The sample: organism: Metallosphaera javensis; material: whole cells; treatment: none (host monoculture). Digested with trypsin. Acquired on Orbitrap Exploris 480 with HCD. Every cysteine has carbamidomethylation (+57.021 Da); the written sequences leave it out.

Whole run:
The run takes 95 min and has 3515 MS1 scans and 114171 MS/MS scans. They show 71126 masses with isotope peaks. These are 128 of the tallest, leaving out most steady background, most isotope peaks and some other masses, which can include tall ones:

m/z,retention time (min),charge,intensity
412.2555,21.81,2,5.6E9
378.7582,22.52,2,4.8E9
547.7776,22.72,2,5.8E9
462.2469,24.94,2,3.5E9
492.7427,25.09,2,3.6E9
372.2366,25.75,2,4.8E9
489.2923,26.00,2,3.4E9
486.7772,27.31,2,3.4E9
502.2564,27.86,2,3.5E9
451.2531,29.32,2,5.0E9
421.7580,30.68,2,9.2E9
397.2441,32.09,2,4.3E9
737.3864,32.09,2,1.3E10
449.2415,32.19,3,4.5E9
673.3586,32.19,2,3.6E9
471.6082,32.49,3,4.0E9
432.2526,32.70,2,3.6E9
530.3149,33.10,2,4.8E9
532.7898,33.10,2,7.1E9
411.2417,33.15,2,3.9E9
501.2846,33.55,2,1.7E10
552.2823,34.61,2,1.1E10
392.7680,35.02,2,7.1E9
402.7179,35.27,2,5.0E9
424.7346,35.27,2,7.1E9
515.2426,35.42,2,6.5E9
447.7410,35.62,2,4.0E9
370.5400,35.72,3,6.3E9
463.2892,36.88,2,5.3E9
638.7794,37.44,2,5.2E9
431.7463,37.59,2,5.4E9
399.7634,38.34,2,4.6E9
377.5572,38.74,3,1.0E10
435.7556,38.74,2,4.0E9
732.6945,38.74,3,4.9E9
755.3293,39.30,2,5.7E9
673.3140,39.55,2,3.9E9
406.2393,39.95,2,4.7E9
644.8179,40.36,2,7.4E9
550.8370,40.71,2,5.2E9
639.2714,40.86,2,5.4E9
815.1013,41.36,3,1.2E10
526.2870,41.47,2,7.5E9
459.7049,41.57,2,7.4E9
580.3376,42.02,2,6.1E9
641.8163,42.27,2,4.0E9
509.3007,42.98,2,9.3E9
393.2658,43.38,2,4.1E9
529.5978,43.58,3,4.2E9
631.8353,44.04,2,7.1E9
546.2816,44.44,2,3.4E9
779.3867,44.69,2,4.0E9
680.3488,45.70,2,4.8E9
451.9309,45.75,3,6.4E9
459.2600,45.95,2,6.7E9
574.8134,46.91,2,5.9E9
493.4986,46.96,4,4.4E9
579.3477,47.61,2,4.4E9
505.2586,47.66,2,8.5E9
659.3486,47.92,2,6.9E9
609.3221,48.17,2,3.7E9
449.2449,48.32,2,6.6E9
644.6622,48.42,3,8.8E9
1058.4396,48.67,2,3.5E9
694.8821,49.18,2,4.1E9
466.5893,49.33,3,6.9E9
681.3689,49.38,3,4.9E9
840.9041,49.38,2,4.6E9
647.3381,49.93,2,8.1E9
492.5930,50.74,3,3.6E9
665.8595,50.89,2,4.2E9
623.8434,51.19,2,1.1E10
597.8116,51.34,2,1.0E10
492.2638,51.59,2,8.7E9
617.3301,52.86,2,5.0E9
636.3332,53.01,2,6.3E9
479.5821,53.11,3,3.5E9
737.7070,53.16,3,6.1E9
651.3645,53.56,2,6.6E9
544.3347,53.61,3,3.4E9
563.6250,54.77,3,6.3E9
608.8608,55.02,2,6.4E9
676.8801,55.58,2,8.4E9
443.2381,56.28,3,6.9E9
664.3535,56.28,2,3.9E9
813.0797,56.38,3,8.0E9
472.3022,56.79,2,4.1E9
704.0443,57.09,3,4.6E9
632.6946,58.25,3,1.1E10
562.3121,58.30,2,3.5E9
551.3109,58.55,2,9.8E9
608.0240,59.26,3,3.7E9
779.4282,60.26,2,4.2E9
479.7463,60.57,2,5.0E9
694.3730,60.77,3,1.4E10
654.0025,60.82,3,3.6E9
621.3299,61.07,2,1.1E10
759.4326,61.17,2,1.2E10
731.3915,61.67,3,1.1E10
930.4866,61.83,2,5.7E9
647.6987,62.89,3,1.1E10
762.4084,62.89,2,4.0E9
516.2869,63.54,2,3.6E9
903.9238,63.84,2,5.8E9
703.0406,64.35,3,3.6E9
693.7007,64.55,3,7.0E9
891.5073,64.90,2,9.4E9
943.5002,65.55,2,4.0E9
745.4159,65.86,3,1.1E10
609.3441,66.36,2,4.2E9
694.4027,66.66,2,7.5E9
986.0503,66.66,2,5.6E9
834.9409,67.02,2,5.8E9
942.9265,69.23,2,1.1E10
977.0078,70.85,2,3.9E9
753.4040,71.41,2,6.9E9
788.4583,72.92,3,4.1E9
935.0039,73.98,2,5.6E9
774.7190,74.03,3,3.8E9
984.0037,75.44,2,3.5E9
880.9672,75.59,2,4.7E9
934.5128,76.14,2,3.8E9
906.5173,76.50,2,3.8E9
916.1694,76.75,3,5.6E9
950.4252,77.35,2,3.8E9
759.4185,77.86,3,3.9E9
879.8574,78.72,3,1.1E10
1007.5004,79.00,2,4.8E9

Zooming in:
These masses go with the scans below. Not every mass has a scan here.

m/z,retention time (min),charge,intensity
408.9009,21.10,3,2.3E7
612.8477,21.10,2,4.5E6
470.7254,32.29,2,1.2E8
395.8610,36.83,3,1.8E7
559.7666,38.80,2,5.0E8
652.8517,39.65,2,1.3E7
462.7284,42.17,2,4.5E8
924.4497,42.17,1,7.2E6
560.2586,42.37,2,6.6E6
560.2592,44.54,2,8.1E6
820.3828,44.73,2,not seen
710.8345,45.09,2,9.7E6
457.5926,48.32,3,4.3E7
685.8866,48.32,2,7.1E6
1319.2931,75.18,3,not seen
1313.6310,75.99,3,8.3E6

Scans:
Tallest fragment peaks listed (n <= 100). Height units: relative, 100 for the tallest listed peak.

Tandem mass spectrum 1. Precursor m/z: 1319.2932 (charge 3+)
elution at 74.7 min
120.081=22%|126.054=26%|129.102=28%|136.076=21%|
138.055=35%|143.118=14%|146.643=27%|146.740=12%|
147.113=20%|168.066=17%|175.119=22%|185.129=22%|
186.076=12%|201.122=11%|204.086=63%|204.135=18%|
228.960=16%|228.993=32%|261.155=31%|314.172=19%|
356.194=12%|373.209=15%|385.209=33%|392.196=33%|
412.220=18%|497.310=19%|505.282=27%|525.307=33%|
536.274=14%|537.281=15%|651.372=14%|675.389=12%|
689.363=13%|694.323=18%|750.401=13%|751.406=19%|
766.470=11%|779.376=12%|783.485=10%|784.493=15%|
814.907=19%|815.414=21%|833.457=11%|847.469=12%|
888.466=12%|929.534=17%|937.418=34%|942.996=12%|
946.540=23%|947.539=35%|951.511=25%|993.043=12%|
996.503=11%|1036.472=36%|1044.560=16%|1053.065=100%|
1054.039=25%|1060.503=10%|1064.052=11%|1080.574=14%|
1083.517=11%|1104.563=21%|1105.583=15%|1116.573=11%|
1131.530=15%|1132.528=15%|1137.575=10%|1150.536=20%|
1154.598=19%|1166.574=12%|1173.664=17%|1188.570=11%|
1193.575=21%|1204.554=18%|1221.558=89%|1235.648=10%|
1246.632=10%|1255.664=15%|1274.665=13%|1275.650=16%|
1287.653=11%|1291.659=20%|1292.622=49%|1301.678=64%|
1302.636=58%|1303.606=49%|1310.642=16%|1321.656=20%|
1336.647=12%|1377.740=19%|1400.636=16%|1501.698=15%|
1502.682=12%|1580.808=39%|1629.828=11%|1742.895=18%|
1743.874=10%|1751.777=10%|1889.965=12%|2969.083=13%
Marked peaks: 120.081 Imm-F; 129.102 y1-H2O; 136.076 Imm-Y; 147.113 y1; 185.129 b2; 261.155 y2; 314.172 b3; 385.209 b4; 392.196 y3; 505.282 y4; 675.389 y6; 814.907 b16++; 815.414 b16++ isotope; 1104.563 b10; 1137.575 b22-NH3++; 1400.636 y12; 1751.777 y15
Assignment: ALEAIGYTERPAGNNAIFALMSYTGYNM[Oxidation]EDAVIMNK as its M+1 isotope
Match confidence: 80%
Competing matches: -

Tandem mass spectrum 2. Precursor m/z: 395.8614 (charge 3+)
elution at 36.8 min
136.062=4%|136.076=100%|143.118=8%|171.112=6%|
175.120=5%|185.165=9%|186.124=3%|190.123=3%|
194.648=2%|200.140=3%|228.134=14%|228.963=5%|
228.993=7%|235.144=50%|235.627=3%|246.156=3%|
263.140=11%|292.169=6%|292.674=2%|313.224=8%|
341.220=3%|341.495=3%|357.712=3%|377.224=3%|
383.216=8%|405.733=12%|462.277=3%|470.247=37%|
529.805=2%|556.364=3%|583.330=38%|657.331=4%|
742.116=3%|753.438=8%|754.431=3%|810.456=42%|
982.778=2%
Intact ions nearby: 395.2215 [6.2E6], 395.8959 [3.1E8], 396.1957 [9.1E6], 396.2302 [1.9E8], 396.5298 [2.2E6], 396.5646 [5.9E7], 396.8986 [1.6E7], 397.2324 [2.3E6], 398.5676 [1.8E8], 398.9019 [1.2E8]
Marked peaks: no ion series assigned
Assignment: no reliable match
Part of the spectrum fits: YVIGGILSHAR/3 at m/z 395.90, with 175.120 y1; 246.156 y2; 263.140 b2; 383.216 y3; 470.247 y4; 583.330 y5; 753.438 y7; 810.456 y8

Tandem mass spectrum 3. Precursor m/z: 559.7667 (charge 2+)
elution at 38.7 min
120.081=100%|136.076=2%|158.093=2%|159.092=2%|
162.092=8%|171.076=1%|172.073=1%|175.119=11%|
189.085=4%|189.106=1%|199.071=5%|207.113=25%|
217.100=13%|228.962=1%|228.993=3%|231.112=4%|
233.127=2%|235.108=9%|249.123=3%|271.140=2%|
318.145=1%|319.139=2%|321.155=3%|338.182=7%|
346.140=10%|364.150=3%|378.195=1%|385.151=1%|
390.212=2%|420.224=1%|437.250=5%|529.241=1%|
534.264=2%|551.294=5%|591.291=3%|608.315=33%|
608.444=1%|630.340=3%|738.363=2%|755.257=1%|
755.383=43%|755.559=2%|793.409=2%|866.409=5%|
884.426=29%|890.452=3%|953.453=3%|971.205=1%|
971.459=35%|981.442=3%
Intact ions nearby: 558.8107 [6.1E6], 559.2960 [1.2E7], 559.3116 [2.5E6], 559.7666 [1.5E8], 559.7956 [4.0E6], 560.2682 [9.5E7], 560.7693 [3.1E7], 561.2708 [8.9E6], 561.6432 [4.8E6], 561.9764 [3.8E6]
Marked peaks: 120.081 Imm-F; 136.076 Imm-Y; 158.093 y1-NH3; 172.073 GN internal; 175.119 y1; 207.113 a2; 217.100 b2-H2O; 235.108 b2; 271.140 GNV internal; 319.139 FGN internal; 321.155 y2-NH3; 338.182 y2; 346.140 b3-H2O; 364.150 b3; 378.195 y6++; 420.224 y3-NH3; 437.250 y3; 534.264 y4-NH3; 551.294 y4; 591.291 y5-NH3; 608.315 y5; 738.363 y6-NH3; 755.383 y6; 866.409 y7-H2O; 884.426 y7; 953.453 y8-H2O; 971.459 y8
Assignment: FSEFGNVYR
Match confidence: 99%
Competing matches: -

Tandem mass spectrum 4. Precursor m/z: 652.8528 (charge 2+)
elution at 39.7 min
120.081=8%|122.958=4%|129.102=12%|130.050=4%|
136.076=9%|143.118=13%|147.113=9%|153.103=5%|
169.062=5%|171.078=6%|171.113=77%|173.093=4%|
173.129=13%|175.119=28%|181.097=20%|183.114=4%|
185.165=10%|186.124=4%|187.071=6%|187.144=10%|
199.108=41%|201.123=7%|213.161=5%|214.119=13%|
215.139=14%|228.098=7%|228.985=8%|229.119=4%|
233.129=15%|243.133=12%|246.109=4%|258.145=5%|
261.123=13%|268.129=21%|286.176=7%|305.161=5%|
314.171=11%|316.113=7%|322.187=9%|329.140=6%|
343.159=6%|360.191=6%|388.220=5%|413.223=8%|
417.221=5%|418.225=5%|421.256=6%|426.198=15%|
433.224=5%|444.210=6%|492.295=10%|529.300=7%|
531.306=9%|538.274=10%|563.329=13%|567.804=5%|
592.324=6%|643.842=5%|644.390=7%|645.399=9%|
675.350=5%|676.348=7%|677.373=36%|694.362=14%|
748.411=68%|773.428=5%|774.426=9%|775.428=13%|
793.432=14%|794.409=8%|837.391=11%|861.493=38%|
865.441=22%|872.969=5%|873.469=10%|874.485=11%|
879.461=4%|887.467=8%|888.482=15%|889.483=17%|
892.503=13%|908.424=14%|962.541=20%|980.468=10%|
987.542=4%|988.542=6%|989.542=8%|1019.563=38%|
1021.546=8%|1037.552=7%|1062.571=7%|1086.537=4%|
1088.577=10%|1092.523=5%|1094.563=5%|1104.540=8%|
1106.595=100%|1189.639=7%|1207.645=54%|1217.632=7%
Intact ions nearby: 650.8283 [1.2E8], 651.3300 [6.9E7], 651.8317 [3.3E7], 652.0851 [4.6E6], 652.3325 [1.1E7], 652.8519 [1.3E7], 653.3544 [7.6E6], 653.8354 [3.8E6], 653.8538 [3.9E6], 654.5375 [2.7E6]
Marked peaks: 120.081 Imm-F; 171.113 a2; 175.119 y1; 181.097 b2-H2O; 187.144 TL-CO internal; 199.108 b2; 215.139 TL internal; 228.098 TSG-H2O internal; 246.109 TSG internal; 258.145 a3; 268.129 b3-H2O; 286.176 TLA internal; 305.161 y2-NH3; 322.187 y2; 343.159 b4; 421.256 y3; 426.198 b5-H2O; 444.210 b5; 492.295 y4; 563.329 y5; 643.842 p-H2O++; 677.373 y6; 748.411 y7; 861.493 y8; 962.541 y9; 1019.563 y10; 1088.577 y11-H2O; 1106.595 y11; 1189.639 y12-H2O; 1207.645 y12
Assignment: PTSGTLANAAVFR
Match confidence: 70%
Competing matches: PTSGTIANAAVFR 25%
I/L variants: identical fragment masses.

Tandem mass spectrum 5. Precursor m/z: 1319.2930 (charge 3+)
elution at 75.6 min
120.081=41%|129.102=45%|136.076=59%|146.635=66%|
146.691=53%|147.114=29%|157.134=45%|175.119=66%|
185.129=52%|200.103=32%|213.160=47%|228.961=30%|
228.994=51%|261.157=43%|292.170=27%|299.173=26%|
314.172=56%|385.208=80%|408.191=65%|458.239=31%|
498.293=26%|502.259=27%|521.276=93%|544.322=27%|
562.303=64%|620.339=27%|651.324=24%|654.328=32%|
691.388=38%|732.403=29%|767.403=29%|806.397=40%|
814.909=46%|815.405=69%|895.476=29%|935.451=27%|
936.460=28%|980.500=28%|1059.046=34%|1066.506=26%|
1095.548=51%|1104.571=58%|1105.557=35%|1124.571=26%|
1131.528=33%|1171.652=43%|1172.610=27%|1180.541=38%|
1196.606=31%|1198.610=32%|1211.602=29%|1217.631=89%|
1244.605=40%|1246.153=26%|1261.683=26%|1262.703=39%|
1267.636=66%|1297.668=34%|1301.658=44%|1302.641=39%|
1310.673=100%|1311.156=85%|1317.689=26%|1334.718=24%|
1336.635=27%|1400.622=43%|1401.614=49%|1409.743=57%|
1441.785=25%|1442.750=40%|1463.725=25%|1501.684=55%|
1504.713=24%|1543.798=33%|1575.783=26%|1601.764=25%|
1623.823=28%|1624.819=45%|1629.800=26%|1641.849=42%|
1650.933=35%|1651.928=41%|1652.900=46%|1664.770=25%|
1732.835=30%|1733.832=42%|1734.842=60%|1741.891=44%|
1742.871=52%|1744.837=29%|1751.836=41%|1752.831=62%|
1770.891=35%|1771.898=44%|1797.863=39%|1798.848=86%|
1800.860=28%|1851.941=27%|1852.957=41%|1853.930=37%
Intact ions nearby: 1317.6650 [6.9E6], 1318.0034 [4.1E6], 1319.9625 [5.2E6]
Marked peaks: 120.081 Imm-F; 129.102 y1-H2O; 136.076 Imm-Y; 147.114 y1; 157.134 a2; 185.129 b2; 261.157 y2; 299.173 NAI internal; 314.172 b3; 385.208 b4; 408.191 y3; 498.293 b5; 521.276 y4; 620.339 y5; 691.388 y6; 814.909 b16++; 815.405 b16++ isotope; 935.451 y8; 936.460 b18-NH3++; 980.500 b19++; 1104.571 b10; 1180.541 y10; 1400.622 y12; 1401.614 y12 isotope; 1501.684 y13; 1741.891 b17
Assignment: ALEAIGYTERPAGNNAIFALMSYTGYNMEDAVIM[Oxidation]NK as its M+1 isotope
Match confidence: 70%
Competing matches: ALEAIGYTERPAGN[Deamidated]NAIFALMSYTGYNMEDAVIM[Oxidation]NK 15%; ALEAIGYTERPAGNN[Deamidated]AIFALMSYTGYNMEDAVIM[Oxidation]NK 15%
The extra dalton could be deamidation or an isotope peak.

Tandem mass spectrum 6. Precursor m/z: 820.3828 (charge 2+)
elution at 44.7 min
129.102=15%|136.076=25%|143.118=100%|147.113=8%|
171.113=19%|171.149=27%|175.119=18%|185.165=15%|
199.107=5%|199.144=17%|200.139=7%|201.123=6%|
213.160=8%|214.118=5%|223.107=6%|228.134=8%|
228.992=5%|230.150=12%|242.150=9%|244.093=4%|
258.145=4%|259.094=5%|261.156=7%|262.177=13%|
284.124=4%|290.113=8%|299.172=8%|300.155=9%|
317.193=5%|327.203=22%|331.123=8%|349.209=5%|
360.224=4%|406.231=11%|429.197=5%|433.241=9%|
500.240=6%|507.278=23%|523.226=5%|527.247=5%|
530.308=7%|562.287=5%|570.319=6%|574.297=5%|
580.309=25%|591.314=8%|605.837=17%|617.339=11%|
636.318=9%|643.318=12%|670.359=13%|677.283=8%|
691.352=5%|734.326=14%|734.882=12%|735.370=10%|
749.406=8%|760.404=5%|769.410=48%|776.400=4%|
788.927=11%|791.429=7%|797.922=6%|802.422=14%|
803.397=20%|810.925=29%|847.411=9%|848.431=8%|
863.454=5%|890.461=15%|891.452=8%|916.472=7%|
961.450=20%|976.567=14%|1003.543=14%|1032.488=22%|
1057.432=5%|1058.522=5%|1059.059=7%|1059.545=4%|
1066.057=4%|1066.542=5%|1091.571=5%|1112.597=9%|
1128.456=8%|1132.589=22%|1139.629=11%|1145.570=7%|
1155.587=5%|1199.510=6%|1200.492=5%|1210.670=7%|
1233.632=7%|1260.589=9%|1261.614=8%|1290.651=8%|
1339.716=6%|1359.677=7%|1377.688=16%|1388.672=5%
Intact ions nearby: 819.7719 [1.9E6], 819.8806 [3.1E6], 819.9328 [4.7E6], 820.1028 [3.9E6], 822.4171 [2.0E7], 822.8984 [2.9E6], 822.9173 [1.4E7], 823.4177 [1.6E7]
Marked peaks: 136.076 Imm-Y; 175.119 y1; 223.107 a2; 290.113 b3-H2O; 317.193 y3; 574.297 y5; 734.326 y6; 847.411 y7; 961.450 y8; 1032.488 y9; 1145.570 y10; 1260.589 y11; 1388.672 y13
Assignment: YSGADLANICQEAAR as its M+1 isotope
Match confidence: 65%
Competing matches: YSGADLANLCQEAAR as its M+1 isotope 25%
I/L variants: identical fragment masses.

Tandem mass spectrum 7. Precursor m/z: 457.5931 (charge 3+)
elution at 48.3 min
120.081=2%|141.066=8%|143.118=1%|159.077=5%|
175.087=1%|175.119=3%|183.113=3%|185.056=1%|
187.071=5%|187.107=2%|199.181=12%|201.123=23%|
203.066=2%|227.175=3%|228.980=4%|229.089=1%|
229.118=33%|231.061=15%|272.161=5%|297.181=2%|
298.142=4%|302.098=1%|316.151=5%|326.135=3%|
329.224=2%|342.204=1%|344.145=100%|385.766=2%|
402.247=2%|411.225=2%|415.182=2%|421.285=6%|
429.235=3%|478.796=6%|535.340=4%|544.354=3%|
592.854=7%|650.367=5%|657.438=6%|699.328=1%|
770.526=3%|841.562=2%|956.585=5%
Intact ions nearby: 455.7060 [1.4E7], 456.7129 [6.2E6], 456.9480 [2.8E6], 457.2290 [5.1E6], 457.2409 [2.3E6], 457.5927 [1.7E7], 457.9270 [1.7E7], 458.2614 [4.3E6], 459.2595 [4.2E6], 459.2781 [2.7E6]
Marked peaks: 159.077 a2; 175.119 y1; 187.071 b2; 302.098 b3; 329.224 y5++; 344.145 DDI internal; 385.766 y6++; 402.247 y3; 415.182 b4; 421.285 y7++; 478.796 y8++; 535.340 y9++; 544.354 y4; 592.854 y10++; 650.367 y11++; 657.438 y5; 770.526 y6; 841.562 y7; 956.585 y8
Assignment: ADDIDAIIK[Methyl]INR
Match confidence: 90%
Competing matches: -

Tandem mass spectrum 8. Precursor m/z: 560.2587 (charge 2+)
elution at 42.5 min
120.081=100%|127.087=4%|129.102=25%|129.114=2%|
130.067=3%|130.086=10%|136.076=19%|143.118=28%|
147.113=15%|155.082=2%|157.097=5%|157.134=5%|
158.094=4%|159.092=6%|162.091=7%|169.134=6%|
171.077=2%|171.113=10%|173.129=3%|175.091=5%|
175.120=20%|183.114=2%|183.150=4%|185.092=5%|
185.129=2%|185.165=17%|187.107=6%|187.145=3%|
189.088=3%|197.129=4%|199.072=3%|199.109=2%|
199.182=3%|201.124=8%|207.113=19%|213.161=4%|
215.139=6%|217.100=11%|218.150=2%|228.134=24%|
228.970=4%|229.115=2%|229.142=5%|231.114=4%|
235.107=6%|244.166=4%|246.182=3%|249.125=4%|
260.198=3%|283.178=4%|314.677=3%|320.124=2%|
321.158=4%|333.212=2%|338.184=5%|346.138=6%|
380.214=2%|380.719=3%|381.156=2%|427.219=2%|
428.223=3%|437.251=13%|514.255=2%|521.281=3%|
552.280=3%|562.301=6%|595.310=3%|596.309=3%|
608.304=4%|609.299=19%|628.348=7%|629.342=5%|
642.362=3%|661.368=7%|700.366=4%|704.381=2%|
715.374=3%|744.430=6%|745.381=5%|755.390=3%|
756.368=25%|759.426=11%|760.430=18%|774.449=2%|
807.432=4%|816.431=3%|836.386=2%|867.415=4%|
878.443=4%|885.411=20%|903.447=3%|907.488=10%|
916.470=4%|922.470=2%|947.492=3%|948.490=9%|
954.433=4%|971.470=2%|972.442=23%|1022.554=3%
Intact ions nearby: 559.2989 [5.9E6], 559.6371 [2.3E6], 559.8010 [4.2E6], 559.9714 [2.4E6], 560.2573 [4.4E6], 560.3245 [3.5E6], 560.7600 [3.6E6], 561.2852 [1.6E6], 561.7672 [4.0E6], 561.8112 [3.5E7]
Against scan 3, the neutral mass is about 0.98 Da heavier. The peaks in common include scan 3's b2, y1, y2 and y3. Shifted by that mass: that scan's y4 to 552.280, y5 to 609.299, y6 to 756.368, y7 to 885.411, y8 to 972.442.
Marked peaks: 120.081 Imm-F; 129.114 Imm-R; 136.076 Imm-Y; 158.094 y1-NH3; 175.120 y1; 207.113 a2; 217.100 b2-H2O; 235.107 b2; 320.124 FGN[Deamidated] internal; 321.158 y2-NH3; 338.184 y2; 346.138 b3-H2O; 437.251 y3; 552.280 y4; 609.299 y5; 756.368 y6; 885.411 y7; 954.433 y8-H2O; 972.442 y8
Assignment: FSEFGN[Deamidated]VYR
Match confidence: 99%
Competing matches: -

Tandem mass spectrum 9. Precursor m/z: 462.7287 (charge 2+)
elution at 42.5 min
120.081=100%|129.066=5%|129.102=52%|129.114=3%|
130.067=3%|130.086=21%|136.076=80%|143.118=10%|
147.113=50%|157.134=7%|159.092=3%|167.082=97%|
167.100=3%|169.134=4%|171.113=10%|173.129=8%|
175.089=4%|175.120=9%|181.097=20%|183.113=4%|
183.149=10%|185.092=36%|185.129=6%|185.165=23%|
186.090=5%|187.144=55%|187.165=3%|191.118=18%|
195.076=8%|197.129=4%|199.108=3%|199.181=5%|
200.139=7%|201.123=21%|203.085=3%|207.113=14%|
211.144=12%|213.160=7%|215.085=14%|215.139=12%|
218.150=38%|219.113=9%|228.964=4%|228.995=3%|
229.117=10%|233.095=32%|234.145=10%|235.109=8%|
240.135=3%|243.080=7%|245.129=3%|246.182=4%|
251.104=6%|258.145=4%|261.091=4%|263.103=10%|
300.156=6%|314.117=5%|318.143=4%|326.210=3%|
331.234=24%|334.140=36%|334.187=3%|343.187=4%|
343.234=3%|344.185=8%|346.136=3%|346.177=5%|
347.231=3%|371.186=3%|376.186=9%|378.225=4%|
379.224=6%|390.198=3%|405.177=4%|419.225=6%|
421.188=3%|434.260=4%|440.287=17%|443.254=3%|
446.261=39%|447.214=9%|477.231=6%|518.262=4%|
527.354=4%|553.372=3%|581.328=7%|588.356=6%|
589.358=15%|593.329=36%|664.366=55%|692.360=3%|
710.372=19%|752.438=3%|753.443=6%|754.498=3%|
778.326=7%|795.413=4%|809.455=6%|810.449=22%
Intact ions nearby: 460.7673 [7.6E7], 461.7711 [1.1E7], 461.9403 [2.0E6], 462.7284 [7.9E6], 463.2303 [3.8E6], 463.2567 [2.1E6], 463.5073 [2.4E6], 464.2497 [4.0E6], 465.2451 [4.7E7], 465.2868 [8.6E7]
Marked peaks: 120.081 Imm-F; 129.102 y1-H2O; 130.086 y1-NH3; 147.113 y1; 200.139 y2-H2O; 201.123 y2-NH3; 218.150 y2; 233.095 a2; 243.080 b2-H2O; 261.091 b2; 300.156 DLA internal; 314.117 b3-H2O; 331.234 y3; 334.140 AFD internal; 376.186 FDL internal; 446.261 y4; 593.329 y5; 664.366 y6; 795.413 y7
Assignment: EMAFDLAK
Match confidence: 99%
Competing matches: -

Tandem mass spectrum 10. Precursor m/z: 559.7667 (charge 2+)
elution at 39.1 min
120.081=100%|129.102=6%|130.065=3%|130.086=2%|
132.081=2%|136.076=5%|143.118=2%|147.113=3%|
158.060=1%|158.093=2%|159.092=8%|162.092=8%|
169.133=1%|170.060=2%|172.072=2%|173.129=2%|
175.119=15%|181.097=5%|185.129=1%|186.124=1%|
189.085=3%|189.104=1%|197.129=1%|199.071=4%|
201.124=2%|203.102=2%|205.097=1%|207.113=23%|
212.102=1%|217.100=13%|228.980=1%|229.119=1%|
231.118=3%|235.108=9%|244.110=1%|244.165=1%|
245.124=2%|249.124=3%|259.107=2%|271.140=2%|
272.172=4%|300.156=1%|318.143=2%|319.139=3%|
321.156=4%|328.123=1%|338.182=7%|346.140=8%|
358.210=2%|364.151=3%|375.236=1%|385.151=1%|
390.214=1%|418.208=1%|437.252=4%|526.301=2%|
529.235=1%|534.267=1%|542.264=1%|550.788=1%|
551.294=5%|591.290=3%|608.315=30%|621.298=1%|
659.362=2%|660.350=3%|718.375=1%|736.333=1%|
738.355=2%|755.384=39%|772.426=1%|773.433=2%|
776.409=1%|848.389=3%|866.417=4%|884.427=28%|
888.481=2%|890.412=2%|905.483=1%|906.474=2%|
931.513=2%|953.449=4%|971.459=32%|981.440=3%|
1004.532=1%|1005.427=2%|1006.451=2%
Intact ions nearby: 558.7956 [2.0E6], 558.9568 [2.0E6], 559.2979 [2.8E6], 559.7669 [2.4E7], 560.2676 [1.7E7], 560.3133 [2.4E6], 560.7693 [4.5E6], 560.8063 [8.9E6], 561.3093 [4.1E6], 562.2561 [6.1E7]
The same precursor as scan 3 and at about the same time. The peaks in common include that scan's y1, y2, y3, y4, y5, y6, y7 and y8.
Marked peaks: 120.081 Imm-F; 136.076 Imm-Y; 158.093 y1-NH3; 172.072 GN internal; 175.119 y1; 205.097 FG internal; 207.113 a2; 217.100 b2-H2O; 235.108 b2; 271.140 GNV internal; 319.139 FGN internal; 321.156 y2-NH3; 338.182 y2; 346.140 b3-H2O; 364.151 b3; 418.208 FGNV internal; 437.252 y3; 534.267 y4-NH3; 551.294 y4; 591.290 y5-NH3; 608.315 y5; 738.355 y6-NH3; 755.384 y6; 866.417 y7-H2O; 884.427 y7; 953.449 y8-H2O; 971.459 y8
Assignment: FSEFGNVYR
Match confidence: 99%
Competing matches: -

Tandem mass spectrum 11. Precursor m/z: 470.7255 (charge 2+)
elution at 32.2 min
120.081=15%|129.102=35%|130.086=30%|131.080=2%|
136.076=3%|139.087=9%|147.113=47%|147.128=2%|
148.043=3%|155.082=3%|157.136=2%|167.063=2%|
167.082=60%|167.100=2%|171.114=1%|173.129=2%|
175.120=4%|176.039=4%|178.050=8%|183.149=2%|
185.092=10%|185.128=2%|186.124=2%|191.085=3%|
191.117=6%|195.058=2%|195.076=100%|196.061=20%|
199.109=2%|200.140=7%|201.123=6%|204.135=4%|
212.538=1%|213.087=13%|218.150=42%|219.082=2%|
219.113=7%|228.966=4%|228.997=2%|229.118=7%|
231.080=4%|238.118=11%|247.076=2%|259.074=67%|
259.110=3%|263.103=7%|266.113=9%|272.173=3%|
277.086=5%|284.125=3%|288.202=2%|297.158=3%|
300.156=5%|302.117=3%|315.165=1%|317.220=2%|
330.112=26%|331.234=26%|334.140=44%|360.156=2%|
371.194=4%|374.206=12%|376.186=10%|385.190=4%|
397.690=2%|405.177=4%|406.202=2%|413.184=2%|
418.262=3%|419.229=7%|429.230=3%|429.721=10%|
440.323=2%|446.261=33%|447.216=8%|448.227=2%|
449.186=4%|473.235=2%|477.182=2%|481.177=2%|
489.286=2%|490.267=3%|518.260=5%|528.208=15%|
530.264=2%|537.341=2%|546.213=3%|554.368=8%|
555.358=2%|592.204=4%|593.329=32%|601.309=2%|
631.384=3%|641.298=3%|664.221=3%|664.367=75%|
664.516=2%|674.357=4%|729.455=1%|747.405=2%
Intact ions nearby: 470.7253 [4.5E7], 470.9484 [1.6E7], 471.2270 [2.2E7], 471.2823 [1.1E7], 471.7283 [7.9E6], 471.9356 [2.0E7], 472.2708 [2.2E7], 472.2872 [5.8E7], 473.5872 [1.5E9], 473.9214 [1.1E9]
Relative to scan 9, the neutral mass is about 15.99 Da heavier. Shared peaks include scan 9's y1, y2, y3, y4, y5 and y6. Moved by the same mass: scan 9's b2 to 277.086.
Marked peaks: 120.081 Imm-F; 129.102 y1-H2O; 130.086 y1-NH3; 147.113 y1; 185.128 LA internal; 191.085 M[Oxidation]A-CO internal; 191.117 AF-CO internal; 200.140 y2-H2O; 201.123 y2-NH3; 213.087 b2-CH4SO; 218.150 y2; 219.082 M[Oxidation]A internal; 219.113 AF internal; 229.118 DL internal; 259.074 b2-H2O; 263.103 FD internal; 277.086 b2; 284.125 b3-CH4SO; 300.156 DLA internal; 330.112 b3-H2O; 331.234 y3; 334.140 AFD internal; 374.206 y7-CH4SO++; 376.186 FDL internal; 397.690 y7-NH3++; 406.202 y7++; 429.230 y4-NH3; 446.261 y4; 477.182 b4-H2O; 481.177 M[Oxidation]AFD internal; 592.204 b5-H2O; 593.329 y5; 664.367 y6; 747.405 y7-CH4SO
Assignment: EM[Oxidation]AFDLAK
Match confidence: 99%
Competing matches: -

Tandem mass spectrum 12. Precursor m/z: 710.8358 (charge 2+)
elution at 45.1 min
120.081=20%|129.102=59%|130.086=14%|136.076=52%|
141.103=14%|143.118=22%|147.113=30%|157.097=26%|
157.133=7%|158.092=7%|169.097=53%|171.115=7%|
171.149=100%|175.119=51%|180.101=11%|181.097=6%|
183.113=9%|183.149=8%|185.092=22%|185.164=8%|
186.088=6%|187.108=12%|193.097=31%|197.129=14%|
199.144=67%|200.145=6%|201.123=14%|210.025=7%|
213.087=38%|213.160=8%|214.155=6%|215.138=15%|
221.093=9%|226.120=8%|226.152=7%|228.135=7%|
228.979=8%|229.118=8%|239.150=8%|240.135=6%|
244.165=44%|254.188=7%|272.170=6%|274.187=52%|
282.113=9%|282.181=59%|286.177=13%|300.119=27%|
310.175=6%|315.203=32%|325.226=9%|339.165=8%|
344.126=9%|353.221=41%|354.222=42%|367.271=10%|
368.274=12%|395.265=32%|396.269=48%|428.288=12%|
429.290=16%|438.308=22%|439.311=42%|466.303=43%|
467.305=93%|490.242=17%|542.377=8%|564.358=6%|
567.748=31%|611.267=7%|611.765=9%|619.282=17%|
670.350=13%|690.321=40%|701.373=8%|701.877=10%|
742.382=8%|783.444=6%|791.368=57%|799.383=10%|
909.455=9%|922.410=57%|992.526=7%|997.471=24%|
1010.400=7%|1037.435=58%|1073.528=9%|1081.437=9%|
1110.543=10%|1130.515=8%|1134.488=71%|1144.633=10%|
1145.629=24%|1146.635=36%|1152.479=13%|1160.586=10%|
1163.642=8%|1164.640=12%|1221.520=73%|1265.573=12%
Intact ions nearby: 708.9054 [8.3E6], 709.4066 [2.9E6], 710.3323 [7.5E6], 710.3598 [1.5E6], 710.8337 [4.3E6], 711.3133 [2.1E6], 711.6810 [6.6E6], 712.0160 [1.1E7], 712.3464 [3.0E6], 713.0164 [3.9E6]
Marked peaks: 158.092 y1-NH3; 171.149 a2; 175.119 y1; 199.144 b2; 200.145 b2 isotope; 286.177 b3; 300.119 SPD internal; 344.126 PDM internal; 490.242 y3; 567.748 y9++; 611.267 y10++; 611.765 y10++ isotope; 619.282 y4; 690.321 y5; 791.368 y6; 922.410 y7; 1037.435 y8; 1134.488 y9; 1221.520 y10
Assignment: VVSPDMTAEWER as its M+1 isotope
Match confidence: 99%
Competing matches: -

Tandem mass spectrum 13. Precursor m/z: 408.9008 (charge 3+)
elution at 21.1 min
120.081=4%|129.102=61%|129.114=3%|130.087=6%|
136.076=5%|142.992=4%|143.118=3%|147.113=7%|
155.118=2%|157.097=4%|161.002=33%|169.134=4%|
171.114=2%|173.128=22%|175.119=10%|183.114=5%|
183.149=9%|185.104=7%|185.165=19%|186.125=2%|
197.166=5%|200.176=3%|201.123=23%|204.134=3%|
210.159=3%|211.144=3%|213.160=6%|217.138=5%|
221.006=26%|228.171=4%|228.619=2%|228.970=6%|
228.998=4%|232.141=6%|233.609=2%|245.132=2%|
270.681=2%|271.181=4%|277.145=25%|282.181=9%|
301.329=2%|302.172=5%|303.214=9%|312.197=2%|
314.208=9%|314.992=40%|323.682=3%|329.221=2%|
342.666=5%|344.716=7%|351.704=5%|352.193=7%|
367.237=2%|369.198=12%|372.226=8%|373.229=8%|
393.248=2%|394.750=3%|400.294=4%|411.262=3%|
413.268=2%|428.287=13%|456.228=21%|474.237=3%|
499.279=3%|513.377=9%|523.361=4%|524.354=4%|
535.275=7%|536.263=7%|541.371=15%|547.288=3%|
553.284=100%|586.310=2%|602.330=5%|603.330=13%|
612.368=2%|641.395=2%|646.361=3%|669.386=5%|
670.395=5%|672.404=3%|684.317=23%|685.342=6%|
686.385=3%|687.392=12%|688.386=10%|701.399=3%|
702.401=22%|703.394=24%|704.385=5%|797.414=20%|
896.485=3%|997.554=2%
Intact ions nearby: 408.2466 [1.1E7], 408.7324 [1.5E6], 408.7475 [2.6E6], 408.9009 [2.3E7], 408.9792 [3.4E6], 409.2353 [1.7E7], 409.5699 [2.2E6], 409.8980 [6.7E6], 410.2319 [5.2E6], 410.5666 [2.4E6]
Marked peaks: 129.114 Imm-R; 175.119 y1; 185.104 y3++; 200.176 a2; 210.159 b2-H2O; 211.144 b2-NH3; 228.171 b2; 228.619 y4++; 232.141 y2; 277.145 y5++; 312.197 b3-NH3; 314.208 TVI internal; 329.221 b3; 342.666 y6++; 369.198 y3; 400.294 a4; 411.262 b4-NH3; 428.287 b4; 456.228 y4; 513.377 a5; 523.361 b5-H2O; 535.275 y5-H2O; 536.263 y5-NH3; 541.371 b5; 553.284 y5; 672.404 b6; 684.317 y6; 797.414 y7; 896.485 y8
Assignment: KVTVIMPSHGR
Match confidence: 99%
Competing matches: -

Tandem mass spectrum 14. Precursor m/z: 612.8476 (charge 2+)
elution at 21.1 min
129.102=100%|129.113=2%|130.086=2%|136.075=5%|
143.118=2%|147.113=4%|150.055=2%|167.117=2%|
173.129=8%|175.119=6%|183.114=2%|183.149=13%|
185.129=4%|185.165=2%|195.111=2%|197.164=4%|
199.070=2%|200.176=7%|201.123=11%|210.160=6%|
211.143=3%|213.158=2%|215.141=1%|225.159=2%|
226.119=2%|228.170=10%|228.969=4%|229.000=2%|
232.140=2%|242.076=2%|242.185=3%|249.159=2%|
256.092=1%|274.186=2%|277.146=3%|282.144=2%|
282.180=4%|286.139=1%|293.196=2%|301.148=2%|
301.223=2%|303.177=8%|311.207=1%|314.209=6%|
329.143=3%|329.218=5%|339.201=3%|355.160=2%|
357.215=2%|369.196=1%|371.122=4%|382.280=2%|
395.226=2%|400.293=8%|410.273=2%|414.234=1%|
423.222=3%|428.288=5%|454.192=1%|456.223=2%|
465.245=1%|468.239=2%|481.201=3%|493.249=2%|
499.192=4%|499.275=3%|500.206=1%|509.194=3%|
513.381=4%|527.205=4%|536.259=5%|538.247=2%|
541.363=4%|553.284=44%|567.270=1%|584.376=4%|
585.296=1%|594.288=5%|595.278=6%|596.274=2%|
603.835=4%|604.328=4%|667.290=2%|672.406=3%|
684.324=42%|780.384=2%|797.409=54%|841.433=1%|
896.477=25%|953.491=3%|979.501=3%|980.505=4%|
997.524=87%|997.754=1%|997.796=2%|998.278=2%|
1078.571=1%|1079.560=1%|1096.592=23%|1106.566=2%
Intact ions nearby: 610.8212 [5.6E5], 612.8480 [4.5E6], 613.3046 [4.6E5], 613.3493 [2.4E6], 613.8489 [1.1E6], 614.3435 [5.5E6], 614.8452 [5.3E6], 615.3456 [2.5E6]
Same neutral mass as scan 13, at another charge and at about the same time. Shared peaks include that scan's y1, y2, y3, y5, y5++, y6, y7 and y8.
Marked peaks: 129.113 Imm-R; 173.129 VT-CO internal; 175.119 y1; 183.114 VT-H2O internal; 185.165 VI-CO internal; 200.176 a2; 201.123 VT internal; 210.160 b2-H2O; 211.143 b2-NH3; 213.158 VI internal; 228.170 b2; 232.140 y2; 277.146 y5++; 301.223 a3; 311.207 b3-H2O; 314.209 TVI internal; 329.218 b3; 369.196 y3; 400.293 a4; 410.273 b4-H2O; 428.288 b4; 536.259 y5-NH3; 553.284 y5; 604.328 p-NH3++; 667.290 y6-NH3; 672.406 b6; 684.324 y6; 780.384 y7-NH3; 797.409 y7; 896.477 y8; 980.505 y9-NH3; 997.524 y9; 1078.571 y10-H2O; 1079.560 y10-NH3; 1096.592 y10
Assignment: KVTVIMPSHGR
Match confidence: 99%
Competing matches: -

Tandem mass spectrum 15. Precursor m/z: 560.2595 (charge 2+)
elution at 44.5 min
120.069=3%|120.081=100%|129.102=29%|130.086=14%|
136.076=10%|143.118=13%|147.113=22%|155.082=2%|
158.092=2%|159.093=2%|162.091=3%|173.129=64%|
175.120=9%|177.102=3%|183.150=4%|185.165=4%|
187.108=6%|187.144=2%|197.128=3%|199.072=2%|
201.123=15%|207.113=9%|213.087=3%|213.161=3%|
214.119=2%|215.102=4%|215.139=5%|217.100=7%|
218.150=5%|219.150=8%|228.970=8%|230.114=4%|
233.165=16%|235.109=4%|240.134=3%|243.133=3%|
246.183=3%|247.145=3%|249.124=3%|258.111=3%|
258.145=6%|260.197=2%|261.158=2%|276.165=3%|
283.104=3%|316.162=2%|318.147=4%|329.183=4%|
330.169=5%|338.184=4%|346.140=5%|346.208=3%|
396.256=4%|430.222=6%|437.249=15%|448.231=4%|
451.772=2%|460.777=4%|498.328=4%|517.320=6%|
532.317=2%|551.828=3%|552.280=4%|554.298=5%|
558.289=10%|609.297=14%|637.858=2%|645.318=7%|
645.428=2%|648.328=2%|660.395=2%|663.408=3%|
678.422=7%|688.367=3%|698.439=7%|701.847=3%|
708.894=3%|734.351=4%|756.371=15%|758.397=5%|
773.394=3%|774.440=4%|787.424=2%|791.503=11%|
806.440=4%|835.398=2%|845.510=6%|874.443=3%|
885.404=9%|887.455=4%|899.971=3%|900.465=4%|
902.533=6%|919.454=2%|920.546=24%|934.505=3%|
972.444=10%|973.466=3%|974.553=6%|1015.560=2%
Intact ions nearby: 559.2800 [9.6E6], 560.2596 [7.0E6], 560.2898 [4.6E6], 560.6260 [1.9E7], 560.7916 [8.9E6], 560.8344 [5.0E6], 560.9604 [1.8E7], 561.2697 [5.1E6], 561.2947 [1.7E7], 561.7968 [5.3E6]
Same precursor as scan 8, but 2 min later. The peaks in common include that scan's y1, y2, y3, y4, y5, y6, y7 and y8.
Marked peaks: 120.081 Imm-F; 136.076 Imm-Y; 158.092 y1-NH3; 175.120 y1; 207.113 a2; 217.100 b2-H2O; 235.109 b2; 338.184 y2; 346.140 b3-H2O; 437.249 y3; 552.280 y4; 609.297 y5; 756.371 y6; 885.404 y7; 972.444 y8
Assignment: FSEFGN[Deamidated]VYR
Match confidence: 99%
Competing matches: -

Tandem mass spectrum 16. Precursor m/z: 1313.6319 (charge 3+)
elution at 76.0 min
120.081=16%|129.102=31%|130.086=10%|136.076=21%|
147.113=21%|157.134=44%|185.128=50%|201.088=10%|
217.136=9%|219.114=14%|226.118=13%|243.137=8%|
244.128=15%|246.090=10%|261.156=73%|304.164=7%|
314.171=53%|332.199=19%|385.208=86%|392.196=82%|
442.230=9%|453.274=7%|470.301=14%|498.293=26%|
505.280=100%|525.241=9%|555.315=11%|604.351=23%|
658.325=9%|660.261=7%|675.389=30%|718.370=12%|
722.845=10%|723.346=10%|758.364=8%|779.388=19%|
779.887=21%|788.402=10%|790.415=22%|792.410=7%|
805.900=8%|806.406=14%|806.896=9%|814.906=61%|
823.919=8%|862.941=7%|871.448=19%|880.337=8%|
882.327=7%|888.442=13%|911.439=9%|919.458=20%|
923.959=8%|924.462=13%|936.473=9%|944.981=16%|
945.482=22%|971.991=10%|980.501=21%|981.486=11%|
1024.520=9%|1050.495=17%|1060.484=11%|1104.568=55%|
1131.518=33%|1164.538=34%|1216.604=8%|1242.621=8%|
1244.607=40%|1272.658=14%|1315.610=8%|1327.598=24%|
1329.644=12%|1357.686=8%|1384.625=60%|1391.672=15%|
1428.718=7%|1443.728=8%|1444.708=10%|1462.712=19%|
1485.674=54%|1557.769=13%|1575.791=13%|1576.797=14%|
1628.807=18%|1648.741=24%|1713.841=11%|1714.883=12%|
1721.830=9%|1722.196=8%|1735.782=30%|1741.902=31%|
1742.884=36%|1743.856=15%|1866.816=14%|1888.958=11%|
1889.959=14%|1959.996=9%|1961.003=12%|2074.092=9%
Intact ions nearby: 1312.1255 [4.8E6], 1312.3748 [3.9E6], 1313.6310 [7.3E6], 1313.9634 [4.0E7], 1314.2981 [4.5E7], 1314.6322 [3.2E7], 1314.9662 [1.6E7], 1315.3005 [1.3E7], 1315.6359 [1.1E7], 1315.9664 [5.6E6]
Marked peaks: 120.081 Imm-F; 129.102 y1-H2O; 130.086 y1-NH3; 136.076 Imm-Y; 147.113 y1; 157.134 a2; 185.128 b2; 201.088 EA internal; 219.114 FA internal; 226.118 PAG internal; 243.137 LE internal; 244.128 y2-NH3; 246.090 NM internal; 261.156 y2; 314.171 b3; 332.199 AIF internal; 385.208 b4; 392.196 y3; 470.301 a5; 498.293 b5; 505.280 y4; 525.241 PAGNNA internal; 555.315 b6; 604.351 y5; 675.389 y6; 779.388 b15++; 779.887 b15++ isotope; 790.415 y7; 805.900 b16-H2O++; 806.406 b16-H2O++ isotope; 814.906 b16++; 862.941 b17-NH3++; 871.448 b17++; 919.458 y8; 936.473 b18-NH3++; 944.981 b18++; 945.482 b18++ isotope; 971.991 b19-NH3++; 980.501 b19++; 1050.495 y9; 1104.568 b10; 1164.538 y10; 1272.658 b12; 1327.598 y11; 1384.625 y12; 1443.728 b14; 1485.674 y13; 1557.769 b15; 1628.807 b16; 1648.741 y14; 1735.782 y15; 1741.902 b17; 1866.816 y16; 1888.958 b18; 1889.959 b18 isotope; 1959.996 b19; 1961.003 b19 isotope
Assignment: ALEAIGYTERPAGNNAIFALMSYTGYNMEDAVIMNK
Match confidence: 99%
Competing matches: -

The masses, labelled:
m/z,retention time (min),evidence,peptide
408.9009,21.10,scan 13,KVTVIMPSHGR
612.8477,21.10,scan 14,KVTVIMPSHGR
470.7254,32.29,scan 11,EM[Oxidation]AFDLAK
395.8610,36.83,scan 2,unlabelled
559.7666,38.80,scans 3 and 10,FSEFGNVYR
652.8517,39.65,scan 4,PTSGTLANAAVFR (I or L uncertain)
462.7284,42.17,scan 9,EMAFDLAK
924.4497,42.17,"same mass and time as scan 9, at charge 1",EMAFDLAK
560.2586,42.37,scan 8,FSEFGN[Deamidated]VYR
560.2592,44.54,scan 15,FSEFGN[Deamidated]VYR
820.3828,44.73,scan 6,YSGADLANICQEAAR as its M+1 isotope (I or L uncertain)
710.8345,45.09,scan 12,VVSPDMTAEWER as its M+1 isotope
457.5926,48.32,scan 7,ADDIDAIIK[Methyl]INR
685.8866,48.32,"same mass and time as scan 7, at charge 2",ADDIDAIIK[Methyl]INR
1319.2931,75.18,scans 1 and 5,ALEAIGYTERPAGNNAIFALMSYTGYNM[Oxidation]EDAVIMNK as its M+1 isotope (uncertain)
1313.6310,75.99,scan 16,ALEAIGYTERPAGNNAIFALMSYTGYNMEDAVIMNK